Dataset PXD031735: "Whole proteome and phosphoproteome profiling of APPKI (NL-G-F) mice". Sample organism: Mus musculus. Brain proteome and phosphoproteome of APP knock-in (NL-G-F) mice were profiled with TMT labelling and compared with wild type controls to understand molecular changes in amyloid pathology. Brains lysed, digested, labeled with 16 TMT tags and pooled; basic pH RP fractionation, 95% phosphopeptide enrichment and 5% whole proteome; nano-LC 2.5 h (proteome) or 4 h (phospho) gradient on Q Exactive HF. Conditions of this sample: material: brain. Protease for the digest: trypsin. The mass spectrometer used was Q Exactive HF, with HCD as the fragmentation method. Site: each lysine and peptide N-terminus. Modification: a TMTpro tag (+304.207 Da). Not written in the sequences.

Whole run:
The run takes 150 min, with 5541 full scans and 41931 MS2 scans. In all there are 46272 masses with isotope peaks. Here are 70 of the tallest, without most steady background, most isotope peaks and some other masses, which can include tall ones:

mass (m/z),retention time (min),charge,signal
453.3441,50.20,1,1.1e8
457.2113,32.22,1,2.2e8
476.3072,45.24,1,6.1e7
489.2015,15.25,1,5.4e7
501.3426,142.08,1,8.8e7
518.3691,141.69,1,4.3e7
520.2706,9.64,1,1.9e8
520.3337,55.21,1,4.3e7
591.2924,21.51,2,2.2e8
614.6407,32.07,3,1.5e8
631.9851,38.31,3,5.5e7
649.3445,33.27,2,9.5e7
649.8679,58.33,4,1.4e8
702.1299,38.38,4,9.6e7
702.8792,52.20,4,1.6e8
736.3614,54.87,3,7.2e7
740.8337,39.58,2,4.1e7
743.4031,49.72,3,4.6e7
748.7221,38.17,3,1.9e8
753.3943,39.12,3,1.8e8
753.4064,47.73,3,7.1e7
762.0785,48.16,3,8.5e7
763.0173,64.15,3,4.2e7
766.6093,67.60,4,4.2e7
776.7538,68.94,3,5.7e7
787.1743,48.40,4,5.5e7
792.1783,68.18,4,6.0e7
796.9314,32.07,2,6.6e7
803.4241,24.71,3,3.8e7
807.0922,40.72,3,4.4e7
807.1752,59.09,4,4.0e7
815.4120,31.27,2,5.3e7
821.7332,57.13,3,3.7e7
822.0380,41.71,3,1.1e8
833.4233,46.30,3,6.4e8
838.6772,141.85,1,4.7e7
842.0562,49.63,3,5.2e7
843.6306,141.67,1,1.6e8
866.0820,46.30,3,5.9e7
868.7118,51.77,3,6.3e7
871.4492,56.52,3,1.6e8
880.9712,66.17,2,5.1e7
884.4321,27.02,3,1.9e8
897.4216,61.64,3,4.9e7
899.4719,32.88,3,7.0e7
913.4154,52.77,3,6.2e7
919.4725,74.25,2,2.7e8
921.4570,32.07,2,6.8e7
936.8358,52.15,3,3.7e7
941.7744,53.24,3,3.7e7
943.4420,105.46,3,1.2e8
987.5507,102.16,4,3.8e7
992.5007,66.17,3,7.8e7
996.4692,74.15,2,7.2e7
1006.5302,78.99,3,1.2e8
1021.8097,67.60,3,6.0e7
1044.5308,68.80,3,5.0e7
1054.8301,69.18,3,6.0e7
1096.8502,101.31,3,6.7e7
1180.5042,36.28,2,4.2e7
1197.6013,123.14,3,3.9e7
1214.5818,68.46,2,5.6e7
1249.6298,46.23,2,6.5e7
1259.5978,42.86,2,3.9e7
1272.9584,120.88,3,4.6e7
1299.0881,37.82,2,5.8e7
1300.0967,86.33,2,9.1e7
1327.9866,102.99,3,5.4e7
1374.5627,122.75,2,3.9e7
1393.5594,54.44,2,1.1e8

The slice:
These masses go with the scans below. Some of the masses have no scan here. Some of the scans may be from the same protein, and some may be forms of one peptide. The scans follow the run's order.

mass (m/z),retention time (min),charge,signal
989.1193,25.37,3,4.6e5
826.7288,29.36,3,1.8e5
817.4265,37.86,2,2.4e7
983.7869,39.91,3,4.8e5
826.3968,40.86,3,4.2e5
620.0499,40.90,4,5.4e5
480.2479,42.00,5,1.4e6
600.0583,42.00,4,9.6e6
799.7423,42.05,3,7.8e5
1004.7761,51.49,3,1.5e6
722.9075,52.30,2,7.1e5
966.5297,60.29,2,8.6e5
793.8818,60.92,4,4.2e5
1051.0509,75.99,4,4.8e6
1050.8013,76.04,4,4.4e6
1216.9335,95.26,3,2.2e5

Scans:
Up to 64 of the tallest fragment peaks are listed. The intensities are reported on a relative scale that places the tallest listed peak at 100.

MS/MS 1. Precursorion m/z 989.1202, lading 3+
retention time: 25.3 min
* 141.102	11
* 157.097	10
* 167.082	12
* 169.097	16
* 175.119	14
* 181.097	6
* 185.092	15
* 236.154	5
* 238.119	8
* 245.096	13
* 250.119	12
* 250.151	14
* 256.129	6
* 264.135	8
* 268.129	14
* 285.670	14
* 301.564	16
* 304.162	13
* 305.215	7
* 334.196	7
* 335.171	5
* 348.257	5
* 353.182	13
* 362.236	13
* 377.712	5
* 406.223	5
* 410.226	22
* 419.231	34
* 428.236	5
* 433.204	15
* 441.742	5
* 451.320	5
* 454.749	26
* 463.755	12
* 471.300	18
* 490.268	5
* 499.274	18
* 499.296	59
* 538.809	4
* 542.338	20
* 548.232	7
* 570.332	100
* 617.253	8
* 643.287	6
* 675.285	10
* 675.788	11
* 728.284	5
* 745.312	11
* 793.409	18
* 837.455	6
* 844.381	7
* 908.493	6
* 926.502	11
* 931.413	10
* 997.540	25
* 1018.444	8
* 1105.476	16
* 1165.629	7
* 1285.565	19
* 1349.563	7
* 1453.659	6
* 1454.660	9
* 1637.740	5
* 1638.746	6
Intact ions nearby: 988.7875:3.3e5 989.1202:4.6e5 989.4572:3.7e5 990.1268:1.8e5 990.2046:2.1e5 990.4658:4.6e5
Peptide matches:
1) GHAPSTAAPAPSPAPM[+15.9949]SSSVQS[+79.9663]DEER via the M+1 peak (99%)
Protein: Transmembrane protein 163 (Tmem163, Q8C996)
Fragment ions:
175.119: y1 +R
304.162: y2 +E
433.204: y3 +E
548.232: y4 +D
362.236: b1 +G
499.296: b2 +H
250.151: b2++
570.332: b3 +A
285.670: b3++
334.196: b4++ +P
377.712: b5++ +S
428.236: b6++ +T
926.502: b7 +A
463.755: b7++
997.540: b8 +A
499.274: b8++
1165.629: b10 +PA
617.253: y5-H3PO4
745.312: y6-H3PO4
844.381: y7-H3PO4
931.413: y8-H3PO4
1018.444: y9-H3PO4
1105.476: y10-H3PO4
1349.563: y12-H3PO4
675.285: y12-H3PO4++
837.455: b6-H2O
419.231: b6-H2O++
908.493: b7-H2O
454.749: b7-H2O++
490.268: b8-H2O++
471.300: a2
542.338: a3
141.102: internal AP-CO
157.097: internal PS-CO
167.082: internal PS-H2O
169.097: internal AP
185.092: internal PS
238.119: internal APS-H2O
245.096: internal PM[+15.9949]
256.129: internal APS
353.182: internal PAPS
305.215: whole tag
675.788: y12-H3PO4++ isotope

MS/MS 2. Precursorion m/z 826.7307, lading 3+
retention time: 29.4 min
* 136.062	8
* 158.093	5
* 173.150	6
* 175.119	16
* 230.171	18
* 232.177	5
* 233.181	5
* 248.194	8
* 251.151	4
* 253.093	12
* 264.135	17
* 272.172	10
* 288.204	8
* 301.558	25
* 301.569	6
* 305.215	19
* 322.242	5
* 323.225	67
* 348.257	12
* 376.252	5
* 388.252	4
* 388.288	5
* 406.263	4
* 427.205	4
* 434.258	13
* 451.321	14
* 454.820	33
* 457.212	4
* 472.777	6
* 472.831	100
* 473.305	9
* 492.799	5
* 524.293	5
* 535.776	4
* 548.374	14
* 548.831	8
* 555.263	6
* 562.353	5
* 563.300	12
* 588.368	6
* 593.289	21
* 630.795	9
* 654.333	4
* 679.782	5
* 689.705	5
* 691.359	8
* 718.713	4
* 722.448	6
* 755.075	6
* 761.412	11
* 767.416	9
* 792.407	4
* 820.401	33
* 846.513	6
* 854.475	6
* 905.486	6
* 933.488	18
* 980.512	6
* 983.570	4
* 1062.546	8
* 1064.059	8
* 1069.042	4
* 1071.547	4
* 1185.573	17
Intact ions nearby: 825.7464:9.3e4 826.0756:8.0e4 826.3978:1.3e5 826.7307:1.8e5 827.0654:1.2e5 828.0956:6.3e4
Peptide matches:
1) EEQELHDIHS[+79.9663]T[+79.9663]RSK via the M+1 peak (35%)
2) EEQELHDIHST[+79.9663]RS[+79.9663]K via the M+1 peak (30%)
3) EEQELHDIHS[+79.9663]TRS[+79.9663]K via the M+1 peak (20%)
These differ only in where the modification sits.
Protein: Neuronal membrane glycoprotein M6-a (Gpm6a, P35802)
Fragment ions for the first candidate:
451.321: y1 +K
434.258: b1 +E
563.300: b2 +E
691.359: b3 +Q
820.401: b4 +E
933.488: b5 +L
535.776: b6++ +H
1185.573: b7 +D
593.289: b7++
406.263: a1
792.407: a4
905.486: a5
305.215: whole tag

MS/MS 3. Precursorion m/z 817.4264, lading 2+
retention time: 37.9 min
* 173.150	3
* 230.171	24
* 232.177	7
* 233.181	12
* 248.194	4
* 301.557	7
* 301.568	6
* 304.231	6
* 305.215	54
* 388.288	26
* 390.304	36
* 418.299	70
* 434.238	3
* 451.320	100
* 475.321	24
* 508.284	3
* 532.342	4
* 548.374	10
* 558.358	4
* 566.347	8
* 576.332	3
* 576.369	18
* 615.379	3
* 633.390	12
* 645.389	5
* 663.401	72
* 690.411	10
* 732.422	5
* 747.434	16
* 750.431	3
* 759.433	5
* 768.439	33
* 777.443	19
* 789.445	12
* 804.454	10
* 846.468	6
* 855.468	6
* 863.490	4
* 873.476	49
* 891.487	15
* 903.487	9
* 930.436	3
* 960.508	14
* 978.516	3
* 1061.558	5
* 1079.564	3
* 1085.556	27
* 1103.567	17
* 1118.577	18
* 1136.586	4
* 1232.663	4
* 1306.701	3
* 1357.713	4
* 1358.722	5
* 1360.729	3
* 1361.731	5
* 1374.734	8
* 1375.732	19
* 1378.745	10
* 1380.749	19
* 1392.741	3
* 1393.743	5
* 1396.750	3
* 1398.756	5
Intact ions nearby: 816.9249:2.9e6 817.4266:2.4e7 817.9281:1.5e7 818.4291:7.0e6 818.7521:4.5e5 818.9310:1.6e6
Peptide matches:
1) LGTGGGGS[+79.9663]PDK (99%)
Protein: E3 ubiquitin-protein ligase CHIP (Stub1, Q9WUD1)
Fragment ions:
451.320: y1 +K
566.347: y2 +D
663.401: y3 +P
418.299: b1 +L
475.321: b2 +G
576.369: b3 +T
633.390: b4 +G
690.411: b5 +G
747.434: b6 +G
804.454: b7 +G
645.389: y3-H2O
732.422: y4-H3PO4
789.445: y5-H3PO4
846.468: y6-H3PO4
903.487: y7-H3PO4
960.508: y8-H3PO4
1061.558: y9-H3PO4
1118.577: y10-H3PO4
558.358: b3-H2O
615.379: b4-H2O
873.476: b8-H3PO4
1085.556: b10-H3PO4
390.304: a1
548.374: a3
768.439: p-H3PO4++
305.215: whole tag

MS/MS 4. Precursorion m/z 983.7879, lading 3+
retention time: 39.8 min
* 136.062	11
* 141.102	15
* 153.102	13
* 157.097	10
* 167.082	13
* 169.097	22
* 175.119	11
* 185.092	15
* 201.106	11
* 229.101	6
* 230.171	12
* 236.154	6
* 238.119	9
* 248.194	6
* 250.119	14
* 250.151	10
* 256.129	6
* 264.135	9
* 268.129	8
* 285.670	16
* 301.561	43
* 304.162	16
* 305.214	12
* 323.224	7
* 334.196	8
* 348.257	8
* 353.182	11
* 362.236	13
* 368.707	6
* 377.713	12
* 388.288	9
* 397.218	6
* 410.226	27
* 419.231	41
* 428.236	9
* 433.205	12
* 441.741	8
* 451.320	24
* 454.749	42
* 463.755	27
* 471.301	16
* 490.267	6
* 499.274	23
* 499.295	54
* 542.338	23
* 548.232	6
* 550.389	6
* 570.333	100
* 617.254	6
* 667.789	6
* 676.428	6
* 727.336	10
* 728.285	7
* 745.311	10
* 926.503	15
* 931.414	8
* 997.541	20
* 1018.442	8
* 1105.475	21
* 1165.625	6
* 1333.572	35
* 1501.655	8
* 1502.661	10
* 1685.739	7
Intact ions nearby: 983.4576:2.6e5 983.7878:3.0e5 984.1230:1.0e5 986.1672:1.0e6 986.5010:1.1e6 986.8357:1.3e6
Peptide matches:
1) GHAPSTAAPAPSPAPMSSSVQS[+79.9663]DEER via the M+1 peak (95%)
Protein: Transmembrane protein 163 (Tmem163, Q8C996)
Fragment ions:
175.119: y1 +R
304.162: y2 +E
433.205: y3 +E
548.232: y4 +D
362.236: b1 +G
499.295: b2 +H
250.151: b2++
570.333: b3 +A
285.670: b3++
334.196: b4++ +P
377.713: b5++ +S
428.236: b6++ +T
926.503: b7 +A
463.755: b7++
997.541: b8 +A
499.274: b8++
1165.625: b10 +PA
617.254: y5-H3PO4
745.311: y6-H3PO4
931.414: y8-H3PO4
1018.442: y9-H3PO4
1105.475: y10-H3PO4
1333.572: y12-H3PO4
1501.655: y14-H3PO4
1685.739: y16-H3PO4
368.707: b5-H2O++
419.231: b6-H2O++
454.749: b7-H2O++
490.267: b8-H2O++
471.301: a2
542.338: a3
141.102: internal AP-CO
157.097: internal PS-CO
167.082: internal PS-H2O
169.097: internal AP
185.092: internal PS
201.106: internal PM-CO
229.101: internal PM
238.119: internal APS-H2O
256.129: internal APS
353.182: internal PAPS
305.214: whole tag
1502.661: y14-H3PO4 isotope

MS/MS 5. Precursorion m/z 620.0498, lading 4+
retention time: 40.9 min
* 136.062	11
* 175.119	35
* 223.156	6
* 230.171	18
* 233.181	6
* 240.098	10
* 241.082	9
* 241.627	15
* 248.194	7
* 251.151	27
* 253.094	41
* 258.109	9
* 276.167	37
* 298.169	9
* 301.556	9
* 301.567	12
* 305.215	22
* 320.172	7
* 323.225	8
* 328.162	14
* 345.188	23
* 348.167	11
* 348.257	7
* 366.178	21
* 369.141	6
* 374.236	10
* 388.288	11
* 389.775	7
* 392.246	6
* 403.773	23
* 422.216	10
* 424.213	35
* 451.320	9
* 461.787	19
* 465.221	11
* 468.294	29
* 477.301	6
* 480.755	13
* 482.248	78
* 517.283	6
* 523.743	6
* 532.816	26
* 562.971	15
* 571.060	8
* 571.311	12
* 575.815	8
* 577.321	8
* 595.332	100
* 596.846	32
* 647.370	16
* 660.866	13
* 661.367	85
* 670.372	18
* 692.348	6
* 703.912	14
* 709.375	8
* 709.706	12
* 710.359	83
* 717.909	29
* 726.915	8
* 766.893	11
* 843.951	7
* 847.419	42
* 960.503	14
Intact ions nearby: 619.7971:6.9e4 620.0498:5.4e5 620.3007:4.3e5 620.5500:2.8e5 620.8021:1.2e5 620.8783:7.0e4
Peptide matches:
1) S[+79.9663]KEEQELHDIHS[+79.9663]TR (98%)
Protein: Neuronal membrane glycoprotein M6-a (Gpm6a, P35802)
Fragment ions:
175.119: y1 +R
276.167: y2 +T
517.283: b3++ +S[+79.9663]KE
710.359: b6++ +EQE
766.893: b7++ +L
345.188: y3-H3PO4
482.248: y4-H3PO4
241.627: y4-H3PO4++
595.332: y5-H3PO4
298.169: y5-H3PO4++
847.419: y7-H3PO4
424.213: y7-H3PO4++
960.503: y8-H3PO4
480.755: y8-H3PO4++
403.773: b2-H3PO4++
468.294: b3-H3PO4++
532.816: b4-H3PO4++
596.846: b5-H3PO4++
661.367: b6-H3PO4++
717.909: b7-H3PO4++
843.951: b9-H3PO4++
223.156: internal LH-CO
240.098: internal EQ-H2O
251.151: internal LH
253.094: internal HD
258.109: internal EQ
366.178: internal LHD
305.215: whole tag

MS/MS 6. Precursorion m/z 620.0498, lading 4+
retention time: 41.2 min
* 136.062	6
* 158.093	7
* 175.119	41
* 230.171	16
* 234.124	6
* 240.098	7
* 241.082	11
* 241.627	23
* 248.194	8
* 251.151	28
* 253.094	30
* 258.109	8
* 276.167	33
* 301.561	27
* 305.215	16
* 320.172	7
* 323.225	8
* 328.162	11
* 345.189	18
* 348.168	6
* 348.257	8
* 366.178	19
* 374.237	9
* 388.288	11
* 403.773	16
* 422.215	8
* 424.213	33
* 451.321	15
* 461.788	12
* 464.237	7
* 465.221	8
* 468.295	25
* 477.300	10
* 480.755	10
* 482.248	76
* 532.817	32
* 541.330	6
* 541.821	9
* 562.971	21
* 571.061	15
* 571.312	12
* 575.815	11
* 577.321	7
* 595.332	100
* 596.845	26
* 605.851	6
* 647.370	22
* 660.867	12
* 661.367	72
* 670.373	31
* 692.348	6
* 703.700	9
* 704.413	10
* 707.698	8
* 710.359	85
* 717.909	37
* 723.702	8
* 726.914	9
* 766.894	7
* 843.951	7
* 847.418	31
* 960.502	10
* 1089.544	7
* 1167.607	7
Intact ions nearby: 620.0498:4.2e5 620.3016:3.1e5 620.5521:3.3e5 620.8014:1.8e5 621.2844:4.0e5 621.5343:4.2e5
The same precursor as scan 5 and at about the same time. Recurring here: that scan's b6++, b7++, y1 and y2.
Peptide matches:
1) S[+79.9663]KEEQELHDIHS[+79.9663]TR (95%)
Protein: Neuronal membrane glycoprotein M6-a (Gpm6a, P35802)
Fragment ions:
175.119: y1 +R
276.167: y2 +T
710.359: b6++
766.894: b7++ +L
158.093: y1-NH3
345.189: y3-H3PO4
482.248: y4-H3PO4
241.627: y4-H3PO4++
595.332: y5-H3PO4
847.418: y7-H3PO4
424.213: y7-H3PO4++
960.502: y8-H3PO4
480.755: y8-H3PO4++
1089.544: y9-H3PO4
403.773: b2-H3PO4++
468.295: b3-H3PO4++
532.817: b4-H3PO4++
596.845: b5-H3PO4++
661.367: b6-H3PO4++
717.909: b7-H3PO4++
843.951: b9-H3PO4++
240.098: internal EQ-H2O
251.151: internal LH
253.094: internal HD
258.109: internal EQ
366.178: internal LHD
305.215: whole tag

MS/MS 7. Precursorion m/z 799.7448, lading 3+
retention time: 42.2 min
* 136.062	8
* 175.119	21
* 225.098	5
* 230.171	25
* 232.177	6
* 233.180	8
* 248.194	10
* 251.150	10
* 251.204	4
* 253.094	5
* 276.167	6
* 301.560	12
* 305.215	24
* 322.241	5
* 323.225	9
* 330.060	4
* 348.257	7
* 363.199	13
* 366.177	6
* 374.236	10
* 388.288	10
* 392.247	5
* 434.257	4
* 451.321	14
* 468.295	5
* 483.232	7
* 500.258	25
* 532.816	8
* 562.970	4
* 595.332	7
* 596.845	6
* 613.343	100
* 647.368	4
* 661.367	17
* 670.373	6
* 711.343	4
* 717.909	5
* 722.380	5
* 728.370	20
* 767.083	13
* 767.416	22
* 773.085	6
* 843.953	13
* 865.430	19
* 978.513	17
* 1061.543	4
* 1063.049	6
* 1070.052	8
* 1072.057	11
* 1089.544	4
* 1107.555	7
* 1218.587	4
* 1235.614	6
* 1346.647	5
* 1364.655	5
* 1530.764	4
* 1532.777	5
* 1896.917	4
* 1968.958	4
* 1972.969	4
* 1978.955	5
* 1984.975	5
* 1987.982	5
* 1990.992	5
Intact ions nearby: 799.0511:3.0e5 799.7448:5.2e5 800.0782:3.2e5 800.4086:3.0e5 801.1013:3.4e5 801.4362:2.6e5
Peptide matches:
1) S[+79.9663]KEEQELHDIHSTR (99%)
Protein: Neuronal membrane glycoprotein M6-a (Gpm6a, P35802)
Fragment ions:
175.119: y1 +R
276.167: y2 +T
363.199: y3 +S
500.258: y4 +H
613.343: y5 +I
728.370: y6 +D
865.430: y7 +H
978.513: y8 +L
1107.555: y9 +E
1235.614: y10 +Q
1364.655: y11 +E
1532.777: b7
483.232: y4-NH3
595.332: y5-H2O
711.343: y6-NH3
1089.544: y9-H2O
1218.587: y10-NH3
1346.647: y11-H2O
468.295: b3-H3PO4++
532.816: b4-H3PO4++
596.845: b5-H3PO4++
661.367: b6-H3PO4++
717.909: b7-H3PO4++
843.953: b9-H3PO4++
767.083: p-H3PO4+++
225.098: internal HS
251.150: internal LH
253.094: internal HD
366.177: internal LHD
305.215: whole tag
767.416: p-H3PO4+++ isotope

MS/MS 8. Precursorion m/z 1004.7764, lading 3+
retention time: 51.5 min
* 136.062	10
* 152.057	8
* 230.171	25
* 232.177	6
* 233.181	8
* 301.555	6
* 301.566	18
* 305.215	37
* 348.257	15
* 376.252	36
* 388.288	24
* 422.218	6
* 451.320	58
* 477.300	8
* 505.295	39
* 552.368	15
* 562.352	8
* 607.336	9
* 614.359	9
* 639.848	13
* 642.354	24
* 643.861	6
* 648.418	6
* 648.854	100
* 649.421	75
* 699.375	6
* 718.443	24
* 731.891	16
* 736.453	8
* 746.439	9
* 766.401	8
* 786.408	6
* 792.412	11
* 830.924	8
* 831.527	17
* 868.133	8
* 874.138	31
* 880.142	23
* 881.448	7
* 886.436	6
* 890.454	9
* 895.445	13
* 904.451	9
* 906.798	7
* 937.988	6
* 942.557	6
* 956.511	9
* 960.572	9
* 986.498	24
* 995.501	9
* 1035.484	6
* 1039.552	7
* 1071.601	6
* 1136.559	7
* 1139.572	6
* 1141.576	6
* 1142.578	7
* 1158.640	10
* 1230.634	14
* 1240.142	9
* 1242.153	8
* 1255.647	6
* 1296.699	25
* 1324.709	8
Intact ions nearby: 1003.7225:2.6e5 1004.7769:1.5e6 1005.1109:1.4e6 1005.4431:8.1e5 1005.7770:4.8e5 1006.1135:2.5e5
Peptide matches:
1) AEHGSGLTRT[+79.9663]PS[+79.9663]S[+79.9663]EEIS[+79.9663]PTK (98%)
Protein: RalA-binding protein 1 (Ralbp1, Q62172)
Fragment ions:
451.320: y1 +K
552.368: y2 +T
649.421: y3 +P
376.252: b1 +A
505.295: b2 +E
642.354: b3 +H
699.375: b4 +G
786.408: b5 +S
422.218: b6++ +G
956.511: b7 +L
607.336: b9++ +TR
718.443: y4-H3PO4
831.527: y5-H3PO4
960.572: y6-H3PO4
1039.552: b8-H2O
1296.699: b10-H3PO4
648.854: b10-H3PO4++
348.257: a1
477.300: a2
614.359: a3
305.215: whole tag

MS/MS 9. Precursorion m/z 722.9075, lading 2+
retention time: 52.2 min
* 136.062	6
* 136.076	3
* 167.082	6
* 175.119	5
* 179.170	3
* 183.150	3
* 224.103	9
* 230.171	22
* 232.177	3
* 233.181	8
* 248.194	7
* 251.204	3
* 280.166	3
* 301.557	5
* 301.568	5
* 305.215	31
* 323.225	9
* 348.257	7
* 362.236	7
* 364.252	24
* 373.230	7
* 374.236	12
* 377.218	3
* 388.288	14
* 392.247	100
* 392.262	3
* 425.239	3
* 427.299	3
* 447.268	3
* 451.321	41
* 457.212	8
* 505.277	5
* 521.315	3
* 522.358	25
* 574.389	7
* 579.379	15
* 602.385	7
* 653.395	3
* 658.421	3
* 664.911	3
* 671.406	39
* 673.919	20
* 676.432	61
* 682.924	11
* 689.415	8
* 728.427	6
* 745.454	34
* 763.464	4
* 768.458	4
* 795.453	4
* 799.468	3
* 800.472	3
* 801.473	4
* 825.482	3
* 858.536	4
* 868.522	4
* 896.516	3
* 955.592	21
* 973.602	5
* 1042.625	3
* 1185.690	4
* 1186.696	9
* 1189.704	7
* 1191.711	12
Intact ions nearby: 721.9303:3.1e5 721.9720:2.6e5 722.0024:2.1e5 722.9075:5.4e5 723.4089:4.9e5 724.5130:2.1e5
Peptide matches:
1) SPLS[+79.9663]PGAK (99%)
Protein: Erythrocyte membrane protein band 4.1 like 4b (Epb41l4b, A2ALK6)
Fragment ions:
451.321: y1 +K
522.358: y2 +A
579.379: y3 +G
676.432: y4 +P
392.247: b1 +S
602.385: b3 +PL
658.421: y4-H2O
745.454: y5-H3PO4
373.230: y5-H3PO4++
858.536: y6-H3PO4
955.592: y7-H3PO4
671.406: b4-H3PO4
768.458: b5-H3PO4
825.482: b6-H3PO4
896.516: b7-H3PO4
364.252: a1
574.389: a3
673.919: p-H3PO4++
305.215: whole tag

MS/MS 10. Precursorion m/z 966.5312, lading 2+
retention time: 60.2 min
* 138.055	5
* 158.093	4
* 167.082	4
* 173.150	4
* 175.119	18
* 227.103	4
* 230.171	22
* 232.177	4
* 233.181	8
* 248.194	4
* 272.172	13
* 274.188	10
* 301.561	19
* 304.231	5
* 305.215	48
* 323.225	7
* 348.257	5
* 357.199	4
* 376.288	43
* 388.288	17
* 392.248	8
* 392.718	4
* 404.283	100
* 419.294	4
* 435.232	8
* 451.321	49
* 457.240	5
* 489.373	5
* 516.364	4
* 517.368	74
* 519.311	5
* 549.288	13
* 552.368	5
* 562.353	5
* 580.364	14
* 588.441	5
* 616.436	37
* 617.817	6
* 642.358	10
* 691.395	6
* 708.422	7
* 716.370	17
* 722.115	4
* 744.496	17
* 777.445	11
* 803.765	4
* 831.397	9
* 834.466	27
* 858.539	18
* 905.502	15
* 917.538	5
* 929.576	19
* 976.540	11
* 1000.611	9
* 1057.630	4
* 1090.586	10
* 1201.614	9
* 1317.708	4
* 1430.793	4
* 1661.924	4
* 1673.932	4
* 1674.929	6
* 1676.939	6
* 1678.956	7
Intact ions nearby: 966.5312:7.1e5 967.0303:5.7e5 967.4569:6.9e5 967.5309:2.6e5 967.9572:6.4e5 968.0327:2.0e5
Peptide matches:
1) VLVQNAAGS[+79.9663]QEK (99%)
Protein: Talin-1 (Tln1, P26039)
Fragment ions:
451.321: y1 +K
580.364: y2 +E
708.422: y3 +Q
404.283: b1 +V
517.368: b2 +L
616.436: b3 +V
744.496: b4 +Q
858.539: b5 +N
929.576: b6 +A
1000.611: b7 +A
1057.630: b8 +G
562.353: y2-H2O
691.395: y3-NH3
777.445: y4-H3PO4
834.466: y5-H3PO4
905.502: y6-H3PO4
976.540: y7-H3PO4
1090.586: y8-H3PO4
1317.708: y10-H3PO4
1430.793: y11-H3PO4
376.288: a1
489.373: a2
588.441: a3
917.538: p-H3PO4++
305.215: whole tag

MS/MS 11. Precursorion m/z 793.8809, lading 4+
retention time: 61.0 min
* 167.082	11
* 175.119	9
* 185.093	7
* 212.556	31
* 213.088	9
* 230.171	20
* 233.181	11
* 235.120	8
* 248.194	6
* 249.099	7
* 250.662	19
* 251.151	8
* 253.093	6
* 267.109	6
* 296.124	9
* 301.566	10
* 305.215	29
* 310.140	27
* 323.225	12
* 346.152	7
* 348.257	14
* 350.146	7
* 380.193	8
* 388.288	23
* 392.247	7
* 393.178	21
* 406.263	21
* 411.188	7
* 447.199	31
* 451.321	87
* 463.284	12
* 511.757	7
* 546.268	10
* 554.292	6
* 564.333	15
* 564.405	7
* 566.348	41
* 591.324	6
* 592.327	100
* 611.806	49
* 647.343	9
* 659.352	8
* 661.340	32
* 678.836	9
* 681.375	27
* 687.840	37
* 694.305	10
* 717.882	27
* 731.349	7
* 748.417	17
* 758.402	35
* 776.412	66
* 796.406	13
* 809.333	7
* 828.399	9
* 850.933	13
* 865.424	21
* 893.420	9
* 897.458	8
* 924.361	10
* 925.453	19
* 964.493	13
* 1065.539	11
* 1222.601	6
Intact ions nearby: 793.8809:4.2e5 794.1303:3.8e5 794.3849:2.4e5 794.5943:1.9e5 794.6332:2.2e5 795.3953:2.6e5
Peptide matches:
1) TGEPSPPHDVLHEPPDTVS[+79.9663]DDDK (99%)
Protein: RalA-binding protein 1 (Ralbp1, Q62172)
Fragment ions:
451.321: y1 +K
566.348: y2 +D
681.375: y3 +D
796.406: y4 +D
406.263: b1 +T
463.284: b2 +G
592.327: b3 +E
776.412: b5 +PS
554.292: b8++ +PPH
1222.601: b9 +D
611.806: b9++
661.340: b10++ +V
717.882: b11++ +L
850.933: b13++ +HE
865.424: y5-H3PO4
964.493: y6-H3PO4
1065.539: y7-H3PO4
687.840: y10-H3PO4++
758.402: b5-H2O
564.333: a3
748.417: a5
167.082: internal PS-H2O
185.093: internal PS
213.088: internal PD
235.120: internal PH
249.099: internal HE-H2O
251.151: internal LH
253.093: internal HD
267.109: internal HE
310.140: internal PPD
350.146: internal PHD
380.193: internal LHE
411.188: internal EPSP
447.199: internal PPHD
546.268: internal PPHDV
659.352: internal PPHDVL
305.215: whole tag

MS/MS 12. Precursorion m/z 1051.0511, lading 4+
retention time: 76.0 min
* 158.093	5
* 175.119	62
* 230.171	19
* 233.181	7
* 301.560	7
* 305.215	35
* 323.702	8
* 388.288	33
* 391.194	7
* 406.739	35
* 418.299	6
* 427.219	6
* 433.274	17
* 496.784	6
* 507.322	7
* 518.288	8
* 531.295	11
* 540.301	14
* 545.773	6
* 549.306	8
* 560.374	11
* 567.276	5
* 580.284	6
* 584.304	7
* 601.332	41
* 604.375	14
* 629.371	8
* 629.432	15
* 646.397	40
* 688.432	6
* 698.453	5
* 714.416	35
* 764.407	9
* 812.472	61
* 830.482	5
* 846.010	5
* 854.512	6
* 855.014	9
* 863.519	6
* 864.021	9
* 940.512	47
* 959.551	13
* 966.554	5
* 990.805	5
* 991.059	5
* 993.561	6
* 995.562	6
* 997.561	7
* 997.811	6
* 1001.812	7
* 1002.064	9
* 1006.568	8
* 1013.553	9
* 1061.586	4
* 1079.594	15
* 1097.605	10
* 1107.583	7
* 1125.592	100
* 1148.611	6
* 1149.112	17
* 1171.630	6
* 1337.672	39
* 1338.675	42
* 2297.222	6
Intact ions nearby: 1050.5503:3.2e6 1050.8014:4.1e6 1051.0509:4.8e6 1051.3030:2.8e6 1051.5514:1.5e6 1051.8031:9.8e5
Peptide matches:
1) QGRPS[+79.9663]PTSPVKPSS[+79.9663]PASKPDGQPELPLTDR via the M+2 peak (40%)
2) QGRPS[+79.9663]PTSPVKPS[+79.9663]SPASKPDGQPELPLTDR via the M+2 peak (15%)
3) QGRPS[+79.9663]PTSPVKPSSPAS[+79.9663]KPDGQPELPLTDR via the M+2 peak (15%)
4) QGRPSPTS[+79.9663]PVKPSS[+79.9663]PASKPDGQPELPLTDR via the M+2 peak (5%)
These differ only in where the modification sits.
Protein: CRK SH3-binding GNRP (Rapgef1, Q3UHC1), if the peptide is right
Fragment ions for the first candidate:
175.119: y1 +R
391.194: y3 +TD
601.332: y5 +PL
714.416: y6 +L
940.512: y8 +PE
1125.592: y10 +GQ
1337.672: y12 +PD
433.274: b1 +Q
646.397: b3 +GR
323.702: b3++
158.093: y1-NH3
584.304: y5-NH3
1107.583: y10-H2O
629.371: b3-NH3
812.472: b5-H3PO4
406.739: b5-H3PO4++
545.773: b7-H2O++
1097.605: b8-H3PO4
549.306: b8-H3PO4++
863.519: b11-H3PO4++
427.219: internal PLTD
629.432: internal PVK
688.432: internal PASK
305.215: whole tag
864.021: b11-H3PO4++ isotope
1338.675: y12 isotope

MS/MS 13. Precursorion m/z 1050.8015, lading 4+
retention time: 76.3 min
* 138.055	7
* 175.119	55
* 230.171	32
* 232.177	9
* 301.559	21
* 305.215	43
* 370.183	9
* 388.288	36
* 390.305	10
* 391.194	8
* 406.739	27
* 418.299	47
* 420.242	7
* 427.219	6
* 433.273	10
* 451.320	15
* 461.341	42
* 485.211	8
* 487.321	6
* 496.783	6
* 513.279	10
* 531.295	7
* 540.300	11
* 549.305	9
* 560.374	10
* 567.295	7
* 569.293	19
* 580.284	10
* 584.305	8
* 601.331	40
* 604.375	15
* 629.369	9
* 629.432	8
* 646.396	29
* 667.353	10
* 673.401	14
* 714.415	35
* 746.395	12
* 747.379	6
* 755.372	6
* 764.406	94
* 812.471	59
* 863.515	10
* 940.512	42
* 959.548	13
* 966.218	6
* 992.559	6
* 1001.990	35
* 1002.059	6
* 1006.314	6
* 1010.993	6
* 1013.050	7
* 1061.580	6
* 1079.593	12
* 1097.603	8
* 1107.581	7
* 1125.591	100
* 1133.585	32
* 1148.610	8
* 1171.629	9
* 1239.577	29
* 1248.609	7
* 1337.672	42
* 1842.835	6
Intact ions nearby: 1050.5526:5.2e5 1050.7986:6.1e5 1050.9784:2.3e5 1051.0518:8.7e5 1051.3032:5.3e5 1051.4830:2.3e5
Peptide matches:
1) QGRPS[+79.9663]PTSPVKPSS[+79.9663]PASKPDGQPELPLTDR via the M+1 peak (65%)
2) QGRPS[+79.9663]PTSPVKPS[+79.9663]SPASKPDGQPELPLTDR via the M+1 peak (15%)
These differ only in where the modification sits.
Protein: CRK SH3-binding GNRP (Rapgef1, Q3UHC1), if the peptide is right
Fragment ions for the first candidate:
175.119: y1 +R
391.194: y3 +TD
601.331: y5 +PL
714.415: y6 +L
940.512: y8 +PE
1125.591: y10 +GQ
1337.672: y12 +PD
1013.050: y16++
433.273: b1 +Q
646.396: b3 +GR
584.305: y5-NH3
1107.581: y10-H2O
629.369: b3-NH3
812.471: b5-H3PO4
406.739: b5-H3PO4++
1097.603: b8-H3PO4
549.305: b8-H3PO4++
863.515: b11-H3PO4++
427.219: internal PLTD
629.432: internal PVK
305.215: whole tag

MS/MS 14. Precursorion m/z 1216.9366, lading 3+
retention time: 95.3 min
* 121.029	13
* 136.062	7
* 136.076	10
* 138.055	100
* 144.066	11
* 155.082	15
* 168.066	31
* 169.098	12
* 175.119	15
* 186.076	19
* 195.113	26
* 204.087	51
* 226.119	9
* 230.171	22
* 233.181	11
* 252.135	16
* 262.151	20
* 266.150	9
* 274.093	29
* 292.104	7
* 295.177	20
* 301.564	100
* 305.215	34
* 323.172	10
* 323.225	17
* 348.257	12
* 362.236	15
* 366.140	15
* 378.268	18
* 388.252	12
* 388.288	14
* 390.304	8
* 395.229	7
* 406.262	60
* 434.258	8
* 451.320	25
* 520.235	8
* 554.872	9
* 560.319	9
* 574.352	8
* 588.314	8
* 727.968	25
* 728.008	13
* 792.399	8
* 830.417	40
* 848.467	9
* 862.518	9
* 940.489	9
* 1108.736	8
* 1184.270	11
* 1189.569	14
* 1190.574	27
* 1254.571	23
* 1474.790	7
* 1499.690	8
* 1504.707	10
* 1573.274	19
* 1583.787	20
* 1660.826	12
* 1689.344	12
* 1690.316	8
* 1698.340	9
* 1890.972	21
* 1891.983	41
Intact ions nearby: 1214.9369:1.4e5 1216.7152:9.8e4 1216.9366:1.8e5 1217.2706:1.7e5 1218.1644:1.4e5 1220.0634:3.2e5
Peptide matches:
1) TPASSSETARPSNS[+79.9663]PPLPPSLPLTGTAEEESR via the M+1 peak (20%)
2) TPASSS[+79.9663]ETARPSNSPPLPPSLPLTGTAEEESR via the M+1 peak (20%)
3) TPASS[+79.9663]SETARPSNSPPLPPSLPLTGTAEEESR via the M+1 peak (20%)
4) TPAS[+79.9663]SSETARPSNSPPLPPSLPLTGTAEEESR via the M+1 peak (20%)
These differ only in where the modification sits.
Protein: Echinoderm microtubule-associated protein-like 4 (Eml4, Q3UMY5), if the peptide is right
Fragment ions for the first candidate:
175.119: y1 +R
262.151: y2 +S
520.235: y4 +EE
1189.569: y11
1583.787: y15
792.399: y15++
1890.972: y18 +PPL
406.262: b1 +T
574.352: b3 +PA
830.417: b14-H3PO4++
378.268: a1
305.215: whole tag
1190.574: y11 isotope
1891.983: y18 isotope

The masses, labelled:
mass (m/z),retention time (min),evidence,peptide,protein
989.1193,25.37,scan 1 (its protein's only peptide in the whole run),GHAPSTAAPAPSPAPM[+15.9949]SSSVQS[+79.9663]DEER via the M+1 peak,Tmem163 (rests on one peptide)
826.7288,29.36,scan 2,EEQELHDIHS[+79.9663]T[+79.9663]RSK via the M+1 peak (site uncertain),Gpm6a
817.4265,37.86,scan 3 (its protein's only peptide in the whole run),LGTGGGGS[+79.9663]PDK,Stub1 (rests on one peptide)
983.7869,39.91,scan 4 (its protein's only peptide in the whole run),GHAPSTAAPAPSPAPMSSSVQS[+79.9663]DEER via the M+1 peak,Tmem163 (rests on one peptide)
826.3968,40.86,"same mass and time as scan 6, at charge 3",S[+79.9663]KEEQELHDIHS[+79.9663]TR,Gpm6a
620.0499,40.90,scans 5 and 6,S[+79.9663]KEEQELHDIHS[+79.9663]TR,Gpm6a
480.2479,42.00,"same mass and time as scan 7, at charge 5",S[+79.9663]KEEQELHDIHSTR,Gpm6a
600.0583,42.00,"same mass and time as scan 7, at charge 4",S[+79.9663]KEEQELHDIHSTR,Gpm6a
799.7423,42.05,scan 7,S[+79.9663]KEEQELHDIHSTR,Gpm6a
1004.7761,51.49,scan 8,AEHGSGLTRT[+79.9663]PS[+79.9663]S[+79.9663]EEIS[+79.9663]PTK,Ralbp1
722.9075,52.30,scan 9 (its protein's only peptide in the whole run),SPLS[+79.9663]PGAK,Epb41l4b (rests on one peptide)
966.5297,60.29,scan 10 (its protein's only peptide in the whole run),VLVQNAAGS[+79.9663]QEK,Tln1 (rests on one peptide)
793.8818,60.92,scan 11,TGEPSPPHDVLHEPPDTVS[+79.9663]DDDK,Ralbp1
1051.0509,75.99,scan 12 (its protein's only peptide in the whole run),QGRPS[+79.9663]PTSPVKPSS[+79.9663]PASKPDGQPELPLTDR via the M+2 peak (only a guess),"Rapgef1, if the peptide is right (rests on one peptide)"
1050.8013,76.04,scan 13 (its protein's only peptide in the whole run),QGRPS[+79.9663]PTSPVKPSS[+79.9663]PASKPDGQPELPLTDR via the M+1 peak (uncertain),"Rapgef1, if the peptide is right (rests on one peptide)"
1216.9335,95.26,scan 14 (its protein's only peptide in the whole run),TPASSSETARPSNS[+79.9663]PPLPPSLPLTGTAEEESR via the M+1 peak (only a guess),"Eml4, if the peptide is right (rests on one peptide)"

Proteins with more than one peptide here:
- Scans 2, 5, 6 and 7: 2 peptides of Neuronal membrane glycoprotein M6-a (Gpm6a, P35802). These scans cover residues 256-271 of its 278 residues.
- Scans 8 and 11: 2 peptides of RalA-binding protein 1 (Ralbp1, Q62172). These scans cover residues 18-37 and 44-66 of its 648 residues.